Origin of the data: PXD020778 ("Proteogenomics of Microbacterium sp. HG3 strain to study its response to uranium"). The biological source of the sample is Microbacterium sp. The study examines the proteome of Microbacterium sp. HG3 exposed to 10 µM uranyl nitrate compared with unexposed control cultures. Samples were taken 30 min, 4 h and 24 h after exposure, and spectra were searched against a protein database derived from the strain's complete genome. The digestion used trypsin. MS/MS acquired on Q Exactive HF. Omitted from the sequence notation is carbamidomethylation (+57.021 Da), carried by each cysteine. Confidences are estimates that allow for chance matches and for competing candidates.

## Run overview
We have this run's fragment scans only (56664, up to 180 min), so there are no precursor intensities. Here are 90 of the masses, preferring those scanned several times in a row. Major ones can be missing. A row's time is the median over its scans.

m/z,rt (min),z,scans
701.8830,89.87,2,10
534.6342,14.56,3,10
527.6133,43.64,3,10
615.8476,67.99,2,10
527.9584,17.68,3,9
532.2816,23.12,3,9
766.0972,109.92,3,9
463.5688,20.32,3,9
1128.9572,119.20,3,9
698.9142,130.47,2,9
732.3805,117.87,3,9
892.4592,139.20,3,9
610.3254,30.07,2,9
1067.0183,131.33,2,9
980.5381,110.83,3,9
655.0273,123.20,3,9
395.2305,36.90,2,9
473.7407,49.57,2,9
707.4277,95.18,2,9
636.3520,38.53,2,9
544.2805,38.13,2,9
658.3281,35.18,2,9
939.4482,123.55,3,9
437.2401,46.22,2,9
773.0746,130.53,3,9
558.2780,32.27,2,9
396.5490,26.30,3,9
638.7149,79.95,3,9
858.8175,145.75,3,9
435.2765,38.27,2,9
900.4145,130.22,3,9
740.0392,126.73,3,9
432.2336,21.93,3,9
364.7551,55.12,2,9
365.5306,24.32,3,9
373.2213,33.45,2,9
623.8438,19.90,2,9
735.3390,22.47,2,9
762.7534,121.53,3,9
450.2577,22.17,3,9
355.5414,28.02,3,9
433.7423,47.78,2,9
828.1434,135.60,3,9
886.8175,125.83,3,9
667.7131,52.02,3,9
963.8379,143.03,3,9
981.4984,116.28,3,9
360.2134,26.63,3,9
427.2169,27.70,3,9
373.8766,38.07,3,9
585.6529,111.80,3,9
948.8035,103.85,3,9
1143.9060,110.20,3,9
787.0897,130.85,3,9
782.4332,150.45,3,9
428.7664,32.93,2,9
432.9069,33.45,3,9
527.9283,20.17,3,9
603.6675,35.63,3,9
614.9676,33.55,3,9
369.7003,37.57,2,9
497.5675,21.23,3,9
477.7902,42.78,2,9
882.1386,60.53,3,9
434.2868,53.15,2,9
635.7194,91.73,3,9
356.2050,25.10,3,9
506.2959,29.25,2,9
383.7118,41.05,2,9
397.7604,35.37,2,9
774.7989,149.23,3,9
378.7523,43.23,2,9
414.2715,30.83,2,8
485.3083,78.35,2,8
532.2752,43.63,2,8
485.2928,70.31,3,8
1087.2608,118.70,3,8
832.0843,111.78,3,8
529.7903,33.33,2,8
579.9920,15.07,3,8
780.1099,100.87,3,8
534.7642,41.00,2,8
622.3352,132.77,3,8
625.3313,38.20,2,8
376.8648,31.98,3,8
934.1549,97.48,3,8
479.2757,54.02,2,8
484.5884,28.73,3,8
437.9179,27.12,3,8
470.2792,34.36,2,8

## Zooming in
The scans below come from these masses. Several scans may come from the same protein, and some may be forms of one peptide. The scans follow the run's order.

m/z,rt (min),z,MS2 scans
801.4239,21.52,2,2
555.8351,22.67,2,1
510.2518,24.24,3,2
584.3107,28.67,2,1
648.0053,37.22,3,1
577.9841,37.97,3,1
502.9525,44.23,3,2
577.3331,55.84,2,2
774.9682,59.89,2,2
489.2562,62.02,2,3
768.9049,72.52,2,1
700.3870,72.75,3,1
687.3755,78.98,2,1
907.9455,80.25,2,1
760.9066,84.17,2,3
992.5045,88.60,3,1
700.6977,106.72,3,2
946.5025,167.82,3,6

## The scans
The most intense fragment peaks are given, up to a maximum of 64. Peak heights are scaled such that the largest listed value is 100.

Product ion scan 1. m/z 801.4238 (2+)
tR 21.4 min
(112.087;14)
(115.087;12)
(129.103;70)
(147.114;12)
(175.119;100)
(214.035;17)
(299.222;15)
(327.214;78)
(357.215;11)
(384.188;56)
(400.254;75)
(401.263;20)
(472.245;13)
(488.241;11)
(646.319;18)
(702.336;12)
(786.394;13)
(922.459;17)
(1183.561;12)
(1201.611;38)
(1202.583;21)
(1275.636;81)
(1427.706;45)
Assignments:
y1+: 175.12
y11+: 1275.64
b3+: 327.21
y3-NH3+: 384.19
b13+: 1427.71
b11+: 1201.61
y6+: 646.32
y8+: 922.46
a3+: 299.22
immonium R-NH3: 112.09
y4+: 488.24
First choice: IGRPQQLYTGSPER
Estimated confidence: 90%

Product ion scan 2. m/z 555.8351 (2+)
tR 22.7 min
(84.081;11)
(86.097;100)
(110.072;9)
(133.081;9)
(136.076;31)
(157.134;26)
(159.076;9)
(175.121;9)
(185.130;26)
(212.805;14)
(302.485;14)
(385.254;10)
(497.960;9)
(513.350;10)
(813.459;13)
Assignments:
immonium L/I: 86.10
a2+: 157.13
b2+: 185.13
y7+: 813.46
immonium K-NH3: 84.08
y3+: 385.25
y4+: 513.35
y1+: 175.12
First choice: IALNADKPLR
Estimated confidence: 99%

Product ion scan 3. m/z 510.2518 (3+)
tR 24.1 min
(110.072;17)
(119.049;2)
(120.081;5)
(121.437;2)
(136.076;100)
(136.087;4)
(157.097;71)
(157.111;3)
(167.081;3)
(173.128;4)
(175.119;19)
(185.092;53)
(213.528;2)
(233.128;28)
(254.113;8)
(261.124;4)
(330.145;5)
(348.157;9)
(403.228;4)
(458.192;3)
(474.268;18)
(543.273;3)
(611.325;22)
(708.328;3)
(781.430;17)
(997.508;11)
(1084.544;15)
Assignments:
immonium Y: 136.08
a2+: 157.10
b2+: 185.09
internal-PY-CO: 233.13
y5+: 611.33
y1+: 175.12
y4+: 474.27
immonium H: 110.07
y7+: 781.43
y10+: 1084.54
y9+: 997.51
b3+: 348.16
b3-H2O+: 330.15
internal-PY: 261.12
y3+: 403.23
b2-H2O+: 167.08
internal-PSSEG: 458.19
First choice: SPYPSSEGIHAVER
Estimated confidence: 99%

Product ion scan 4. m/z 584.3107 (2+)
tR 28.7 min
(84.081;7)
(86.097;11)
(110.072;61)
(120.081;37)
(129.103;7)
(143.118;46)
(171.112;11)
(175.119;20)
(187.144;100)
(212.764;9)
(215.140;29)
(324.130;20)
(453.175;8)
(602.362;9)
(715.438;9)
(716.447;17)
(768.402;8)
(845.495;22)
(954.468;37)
Assignments:
immonium H: 110.07
b3+: 324.13
y1+: 175.12
immonium L/I: 86.10
y6+: 602.36
y7+: 715.44
b4+: 453.18
First choice: DAHEISGALVR
Estimated confidence: 90%

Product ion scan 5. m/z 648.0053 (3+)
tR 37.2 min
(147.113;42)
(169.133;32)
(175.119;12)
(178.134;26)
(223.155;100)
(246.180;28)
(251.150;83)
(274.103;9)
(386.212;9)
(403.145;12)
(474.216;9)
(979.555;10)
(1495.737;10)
Assignments:
a2+: 223.16
b2+: 251.15
y1+: 147.11
y2+: 246.18
y13+: 1495.74
First choice: HLPVSDEYNGDRLTVVK
Estimated confidence: 90%

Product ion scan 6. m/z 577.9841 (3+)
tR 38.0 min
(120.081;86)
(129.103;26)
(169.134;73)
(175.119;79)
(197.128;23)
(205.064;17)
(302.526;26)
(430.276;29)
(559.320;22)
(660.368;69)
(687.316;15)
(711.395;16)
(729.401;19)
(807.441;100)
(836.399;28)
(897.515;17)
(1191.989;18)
Assignments:
y7+: 807.44
immonium F: 120.08
y1+: 175.12
internal-PV-CO: 169.13
y6+: 660.37
y4+: 430.28
internal-PV: 197.13
y5+: 559.32
First choice: RKVEESPVFTELAAR
Estimated confidence: 90%

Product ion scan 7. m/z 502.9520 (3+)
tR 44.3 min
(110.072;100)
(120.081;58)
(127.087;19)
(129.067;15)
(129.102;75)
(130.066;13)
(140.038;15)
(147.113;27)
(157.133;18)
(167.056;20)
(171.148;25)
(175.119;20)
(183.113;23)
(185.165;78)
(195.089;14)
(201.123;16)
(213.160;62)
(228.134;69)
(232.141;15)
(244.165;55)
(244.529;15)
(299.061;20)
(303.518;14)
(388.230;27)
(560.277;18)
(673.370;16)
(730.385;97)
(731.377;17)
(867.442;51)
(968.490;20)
Assignments:
immonium H: 110.07
y7+: 730.39
internal-VL-CO: 185.17
b3+: 228.13
internal-VL: 213.16
y8+: 867.44
y3+: 388.23
internal-VT-H2O: 183.11
y9+: 968.49
y1+: 175.12
y5+: 560.28
internal-VT: 201.12
b2+: 129.07
internal-HG: 195.09
First choice: AGVLVVTHGLGDVNR
Estimated confidence: 99%

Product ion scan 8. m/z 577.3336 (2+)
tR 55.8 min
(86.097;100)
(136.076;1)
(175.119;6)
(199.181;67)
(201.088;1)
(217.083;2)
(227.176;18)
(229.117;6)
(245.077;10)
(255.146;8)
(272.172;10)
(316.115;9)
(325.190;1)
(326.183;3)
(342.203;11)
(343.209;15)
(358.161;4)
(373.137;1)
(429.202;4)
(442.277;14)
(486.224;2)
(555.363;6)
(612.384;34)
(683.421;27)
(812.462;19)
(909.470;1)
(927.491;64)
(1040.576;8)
Assignments:
immonium L/I: 86.10
a2+: 199.18
y9+: 927.49
y6+: 612.38
y7+: 683.42
y8+: 812.46
b2+: 227.18
y3+: 343.21
y4+: 442.28
b3+: 342.20
y2+: 272.17
internal-DE: 245.08
internal-DEA: 316.12
y2-NH3+: 255.15
y10+: 1040.58
y5+: 555.36
y1+: 175.12
internal-LD: 229.12
internal-LDEA: 429.20
internal-LDE: 358.16
y3-NH3+: 326.18
internal-DE-CO: 217.08
internal-EA: 201.09
internal-DEAG: 373.14
First choice: LLDEAGLVAPR
Estimated confidence: 99%

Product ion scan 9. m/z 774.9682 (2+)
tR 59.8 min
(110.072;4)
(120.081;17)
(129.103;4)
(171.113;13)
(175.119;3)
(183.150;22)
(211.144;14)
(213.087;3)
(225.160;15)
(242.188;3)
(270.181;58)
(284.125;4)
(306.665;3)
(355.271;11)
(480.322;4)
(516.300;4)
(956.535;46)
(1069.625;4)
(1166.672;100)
Assignments:
y10+: 1166.67
b3+: 270.18
y8+: 956.54
internal-IP-CO: 183.15
internal-IP: 211.14
b2+: 171.11
y4+: 516.30
b5+: 480.32
y9+: 1069.63
y1+: 175.12
a3+: 242.19
First choice: LGVIPIPTNKPMIR
Estimated confidence: 99%

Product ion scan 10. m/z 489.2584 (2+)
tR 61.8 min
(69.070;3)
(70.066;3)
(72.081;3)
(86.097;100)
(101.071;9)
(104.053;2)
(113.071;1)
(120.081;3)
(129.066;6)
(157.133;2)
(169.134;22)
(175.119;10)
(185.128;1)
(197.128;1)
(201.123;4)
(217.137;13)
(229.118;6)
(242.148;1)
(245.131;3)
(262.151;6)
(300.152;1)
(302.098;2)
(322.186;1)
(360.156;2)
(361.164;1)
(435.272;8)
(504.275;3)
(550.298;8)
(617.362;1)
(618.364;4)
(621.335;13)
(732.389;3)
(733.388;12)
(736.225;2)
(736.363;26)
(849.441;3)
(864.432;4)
Assignments:
immonium L/I: 86.10
y6+: 736.36
y5+: 621.34
y1+: 175.12
a2+: 101.07
y4+: 550.30
y3+: 435.27
internal-ID: 229.12
b2+: 129.07
internal-ID-CO: 201.12
immonium F: 120.08
y7+: 849.44
internal-DAD: 302.10
internal-AI-CO: 157.13
y2+: 322.19
internal-AI: 185.13
b3+: 242.15
First choice: GAIDADLFR
Estimated confidence: 99%
Likely interfering peptide: LMDLLESR, charge 2, m/z 488.76; its peaks: b2+ 245.13, y2+ 262.15, b3+ 360.16, y4+ 504.28, y5+ 617.36, y6+ 732.39

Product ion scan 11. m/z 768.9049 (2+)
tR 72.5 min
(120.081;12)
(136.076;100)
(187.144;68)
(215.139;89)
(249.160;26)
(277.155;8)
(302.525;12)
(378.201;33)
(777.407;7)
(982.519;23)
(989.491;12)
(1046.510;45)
Assignments:
immonium Y: 136.08
b2+: 215.14
a2+: 187.14
y10+: 1046.51
b3+: 378.20
internal-LY-CO: 249.16
y10-CH4SO+: 982.52
y9+: 989.49
internal-LY: 277.16
y7+: 777.41
First choice: TLYLGPDELM[Oxidation]VAAK
Estimated confidence: 90%

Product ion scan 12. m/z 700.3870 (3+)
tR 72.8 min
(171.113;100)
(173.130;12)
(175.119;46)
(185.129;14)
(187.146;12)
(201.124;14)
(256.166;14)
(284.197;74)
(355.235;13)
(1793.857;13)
Assignments:
b2+: 171.11
b3+: 284.20
y1+: 175.12
internal-LAA: 256.17
internal-LA: 185.13
b4+: 355.24
First choice: GILAAVDGTLLKGDDDRLTR
Estimated confidence: 60%

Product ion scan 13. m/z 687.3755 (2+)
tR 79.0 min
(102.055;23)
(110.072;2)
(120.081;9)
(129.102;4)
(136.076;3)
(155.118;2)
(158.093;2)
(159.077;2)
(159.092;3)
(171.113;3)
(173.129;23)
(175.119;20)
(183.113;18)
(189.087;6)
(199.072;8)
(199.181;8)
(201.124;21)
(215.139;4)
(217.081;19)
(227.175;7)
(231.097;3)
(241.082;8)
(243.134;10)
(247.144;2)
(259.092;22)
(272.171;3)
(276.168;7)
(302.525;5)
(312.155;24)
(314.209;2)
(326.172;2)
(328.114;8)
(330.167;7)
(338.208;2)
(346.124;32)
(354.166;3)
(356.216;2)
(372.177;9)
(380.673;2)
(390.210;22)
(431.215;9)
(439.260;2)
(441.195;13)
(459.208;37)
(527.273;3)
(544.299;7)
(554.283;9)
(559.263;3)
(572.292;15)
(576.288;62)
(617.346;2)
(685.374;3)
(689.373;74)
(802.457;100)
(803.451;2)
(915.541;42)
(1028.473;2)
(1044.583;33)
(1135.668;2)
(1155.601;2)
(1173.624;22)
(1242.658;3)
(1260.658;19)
Assignments:
y6+: 802.46
y5+: 689.37
y4+: 576.29
y7+: 915.54
b4+: 459.21
y8+: 1044.58
internal-SEE: 346.12
b3-H2O+: 312.16
a2+: 173.13
immonium E: 102.06
y3+: 390.21
internal-EE: 259.09
y9+: 1173.62
b2+: 201.12
y1+: 175.12
y10+: 1260.66
internal-SE: 217.08
b2-H2O+: 183.11
b5+: 572.29
b4-H2O+: 441.20
internal-EI: 243.13
b5-H2O+: 554.28
internal-EEI: 372.18
a4+: 431.22
internal-SEE-H2O: 328.11
internal-EE-H2O: 241.08
internal-II-CO: 199.18
internal-SE-H2O: 199.07
b3+: 330.17
y2+: 276.17
internal-II: 227.18
a5+: 544.30
internal-SE-CO: 189.09
internal-EI-CO: 215.14
immonium W: 159.09
internal-EE-CO: 231.10
y10-H2O+: 1242.66
b6+: 685.37
y4-NH3+: 559.26
internal-EEI-H2O: 354.17
y1-NH3+: 158.09
internal-EII-H2O: 338.21
internal-EII: 356.22
First choice: LSEEIILWNTR
Estimated confidence: 99%

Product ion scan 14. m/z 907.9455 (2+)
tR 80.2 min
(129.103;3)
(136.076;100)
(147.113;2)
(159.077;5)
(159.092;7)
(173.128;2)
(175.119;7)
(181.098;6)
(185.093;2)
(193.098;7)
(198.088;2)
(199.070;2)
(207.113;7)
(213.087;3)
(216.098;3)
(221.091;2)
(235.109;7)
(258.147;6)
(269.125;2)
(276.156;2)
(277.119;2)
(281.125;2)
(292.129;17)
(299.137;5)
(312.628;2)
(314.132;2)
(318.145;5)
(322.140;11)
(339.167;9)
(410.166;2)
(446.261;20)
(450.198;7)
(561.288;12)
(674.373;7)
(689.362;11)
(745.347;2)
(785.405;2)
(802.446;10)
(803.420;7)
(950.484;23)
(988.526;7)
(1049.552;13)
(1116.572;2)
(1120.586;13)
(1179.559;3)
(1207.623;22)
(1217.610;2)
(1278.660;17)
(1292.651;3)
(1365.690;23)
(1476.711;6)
Assignments:
immonium Y: 136.08
y13+: 1365.69
y8+: 950.48
y11+: 1207.62
y4+: 446.26
internal-YQ: 292.13
y12+: 1278.66
y10+: 1120.59
y9+: 1049.55
y5+: 561.29
b3+: 322.14
y7+: 803.42
y6+: 674.37
b4+: 450.20
internal-GY-CO: 193.10
y2-H2O+: 258.15
y14-NH3+: 1476.71
b2+: 159.08
y1-H2O+: 129.10
internal-QS: 216.10
y2+: 276.16
internal-FE: 277.12
y1+: 147.11
internal-QS-H2O: 198.09
internal-GY: 221.09
y7-H2O+: 785.41
First choice: TGYQSASAVFELDGLEK
Estimated confidence: 99%

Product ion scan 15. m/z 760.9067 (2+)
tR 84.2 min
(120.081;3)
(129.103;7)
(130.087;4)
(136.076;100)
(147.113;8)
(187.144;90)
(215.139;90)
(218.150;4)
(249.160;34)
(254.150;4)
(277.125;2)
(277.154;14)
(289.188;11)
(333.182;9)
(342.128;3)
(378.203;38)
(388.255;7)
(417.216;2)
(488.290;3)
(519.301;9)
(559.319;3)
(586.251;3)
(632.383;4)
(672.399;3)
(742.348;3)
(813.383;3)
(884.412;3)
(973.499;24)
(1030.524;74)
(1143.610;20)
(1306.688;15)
Compared with scan 11, the neutral mass is about 16.00 Da lighter. Recurring here: scan 11's b2+ and b3+. Shifted by that mass: that scan's y9+ to 973.50, y10+ to 1030.52.
Assignments:
immonium Y: 136.08
a2+: 187.14
b2+: 215.14
y10+: 1030.52
b3+: 378.20
internal-LY-CO: 249.16
y9+: 973.50
y11+: 1143.61
internal-LY: 277.15
y3+: 289.19
y5+: 519.30
y1+: 147.11
y1-H2O+: 129.10
y4+: 388.26
y2+: 218.15
y1-NH3+: 130.09
y6+: 632.38
internal-PDELM: 586.25
internal-PDE: 342.13
First choice: TLYLGPDELMVAAK
Estimated confidence: 99%

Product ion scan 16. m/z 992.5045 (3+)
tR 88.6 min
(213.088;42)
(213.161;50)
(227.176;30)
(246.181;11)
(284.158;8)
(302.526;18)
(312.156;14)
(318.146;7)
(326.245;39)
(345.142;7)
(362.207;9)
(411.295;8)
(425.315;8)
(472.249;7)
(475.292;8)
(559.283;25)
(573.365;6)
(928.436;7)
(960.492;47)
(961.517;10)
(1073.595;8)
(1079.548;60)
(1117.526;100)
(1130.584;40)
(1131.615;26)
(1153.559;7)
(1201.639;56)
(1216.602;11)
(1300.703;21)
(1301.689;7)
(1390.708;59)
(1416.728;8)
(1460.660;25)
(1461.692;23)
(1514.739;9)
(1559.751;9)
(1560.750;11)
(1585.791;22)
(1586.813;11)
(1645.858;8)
Assignments:
y10+: 1079.55
y13+: 1390.71
b15+: 1585.79
internal-PDV: 312.16
b11+: 1216.60
b14+: 1514.74
b3+: 362.21
y5+: 475.29
internal-YPG: 318.15
First choice: VVYPGFEHVSTAQVAPDVPCVTFAGLSK
Estimated confidence: 60%
Likely interfering peptide: VLIVVEDVPQFADSPAER, charge 2, m/z 992.52; its peaks: b2+ 213.16, b3+ 326.25, y4+ 472.25, y5+ 559.28, y10+ 1117.53, y13+ 1460.66

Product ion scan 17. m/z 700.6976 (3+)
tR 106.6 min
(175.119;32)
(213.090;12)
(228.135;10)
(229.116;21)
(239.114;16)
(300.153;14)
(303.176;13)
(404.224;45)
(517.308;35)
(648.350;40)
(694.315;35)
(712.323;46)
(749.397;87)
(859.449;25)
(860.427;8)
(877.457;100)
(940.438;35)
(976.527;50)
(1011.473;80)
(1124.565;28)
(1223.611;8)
Assignments:
y7+: 877.46
y6+: 749.40
b10+: 1011.47
y8+: 976.53
b7+: 712.32
y3+: 404.22
y5+: 648.35
b7-H2O+: 694.32
y4+: 517.31
b9+: 940.44
y1+: 175.12
b11+: 1124.57
y7-H2O+: 859.45
b2+: 239.11
internal-LDA: 300.15
y2+: 303.18
internal-VQ: 228.14
y7-NH3+: 860.43
First choice: THASESVLDALVQTMITQR
Estimated confidence: 99%

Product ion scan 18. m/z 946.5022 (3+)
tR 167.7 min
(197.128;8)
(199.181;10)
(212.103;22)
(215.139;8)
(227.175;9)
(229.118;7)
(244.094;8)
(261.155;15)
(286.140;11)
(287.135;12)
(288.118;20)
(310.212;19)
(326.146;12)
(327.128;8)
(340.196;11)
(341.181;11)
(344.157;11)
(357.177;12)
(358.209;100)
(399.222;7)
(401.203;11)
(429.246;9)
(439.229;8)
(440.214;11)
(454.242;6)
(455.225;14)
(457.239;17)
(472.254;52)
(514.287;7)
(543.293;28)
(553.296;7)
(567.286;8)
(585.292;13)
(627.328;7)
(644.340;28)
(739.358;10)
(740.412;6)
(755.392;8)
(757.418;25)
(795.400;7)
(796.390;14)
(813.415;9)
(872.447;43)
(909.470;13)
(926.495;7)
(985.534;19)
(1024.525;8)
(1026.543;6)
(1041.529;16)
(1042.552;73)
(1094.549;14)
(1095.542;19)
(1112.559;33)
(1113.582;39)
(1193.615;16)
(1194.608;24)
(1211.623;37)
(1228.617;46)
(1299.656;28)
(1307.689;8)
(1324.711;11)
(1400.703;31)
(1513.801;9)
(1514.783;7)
Assignments:
y3+: 358.21
y10+: 1042.55
y4+: 472.25
y12+: 1228.62
y8+: 872.45
y11+: 1113.58
b12+: 1211.62
b11+: 1112.56
y14+: 1400.70
y5+: 543.29
y13+: 1299.66
y6+: 644.34
y7+: 757.42
b12-NH3+: 1194.61
internal-NP: 212.10
internal-TAD: 288.12
y9+: 985.53
b11-NH3+: 1095.54
b5+: 457.24
b10+: 1041.53
b12-H2O+: 1193.62
y2+: 261.16
y4-NH3+: 455.23
b8-NH3+: 796.39
b11-H2O+: 1094.55
b6+: 585.29
b9-NH3+: 909.47
b3+: 287.14
internal-IQD: 357.18
b4-H2O+: 326.15
internal-LTAD: 401.20
b4+: 344.16
b13+: 1324.71
internal-DAV: 286.14
y3-NH3+: 341.18
b5-NH3+: 440.21
y3-H2O+: 340.20
internal-LL-CO: 199.18
y15+: 1513.80
a5+: 429.25
internal-LL: 227.18
b8+: 813.42
internal-LT: 215.14
internal-QD: 244.09
b13-NH3+: 1307.69
internal-LT-H2O: 197.13
b4-NH3+: 327.13
b5-H2O+: 439.23
b6-H2O+: 567.29
b9+: 926.50
internal-LDAV: 399.22
internal-DL: 229.12
b8-H2O+: 795.40
y4-H2O+: 454.24
First choice: ANTGIQDLLDAVLLTADAGLDLTANPNK
Estimated confidence: 99%

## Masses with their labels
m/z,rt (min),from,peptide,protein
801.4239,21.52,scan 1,IGRPQQLYTGSPER,-
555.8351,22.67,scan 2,IALNADKPLR,Cation diffusion facilitator family transporter (A0ACD4B7Z8)
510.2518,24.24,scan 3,SPYPSSEGIHAVER,-
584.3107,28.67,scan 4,DAHEISGALVR,argH
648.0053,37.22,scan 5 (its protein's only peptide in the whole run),HLPVSDEYNGDRLTVVK,TerC family protein (A0AAD3X2J6) (rests on one peptide)
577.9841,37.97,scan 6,RKVEESPVFTELAAR,Putative proline/betaine transporter (A0AAJ5VD08)
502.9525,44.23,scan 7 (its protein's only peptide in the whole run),AGVLVVTHGLGDVNR,CDP-glycerol glycerophosphotransferase family protein (A0ACD4B2X4) (rests on one peptide)
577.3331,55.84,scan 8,LLDEAGLVAPR,-
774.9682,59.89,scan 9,LGVIPIPTNKPMIR,-
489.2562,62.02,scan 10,GAIDADLFR,-
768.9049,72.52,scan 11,TLYLGPDELM[Oxidation]VAAK,Cation diffusion facilitator family transporter (A0ACD4B7Z8)
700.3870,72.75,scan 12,GILAAVDGTLLKGDDDRLTR (uncertain),-
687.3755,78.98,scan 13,LSEEIILWNTR,argH
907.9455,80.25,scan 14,TGYQSASAVFELDGLEK,-
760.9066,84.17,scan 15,TLYLGPDELMVAAK,Cation diffusion facilitator family transporter (A0ACD4B7Z8)
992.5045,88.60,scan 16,VVYPGFEHVSTAQVAPDVPCVTFAGLSK (uncertain),-
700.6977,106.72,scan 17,THASESVLDALVQTMITQR,-
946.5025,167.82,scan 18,ANTGIQDLLDAVLLTADAGLDLTANPNK,-

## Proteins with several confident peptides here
- Scans 2, 11 and 15: 2 peptides of Cation diffusion facilitator family transporter (NMQ05_03605, A0ACD4B7Z8, Microbacterium maritypicum). These scans cover residues 251-274 of its 323 residues.
- Scans 4 and 13: 2 peptides of Argininosuccinate lyase (argH, A0AAD3X464, Microbacterium maritypicum). These scans cover residues 263-273 and 394-404 of its 476 residues.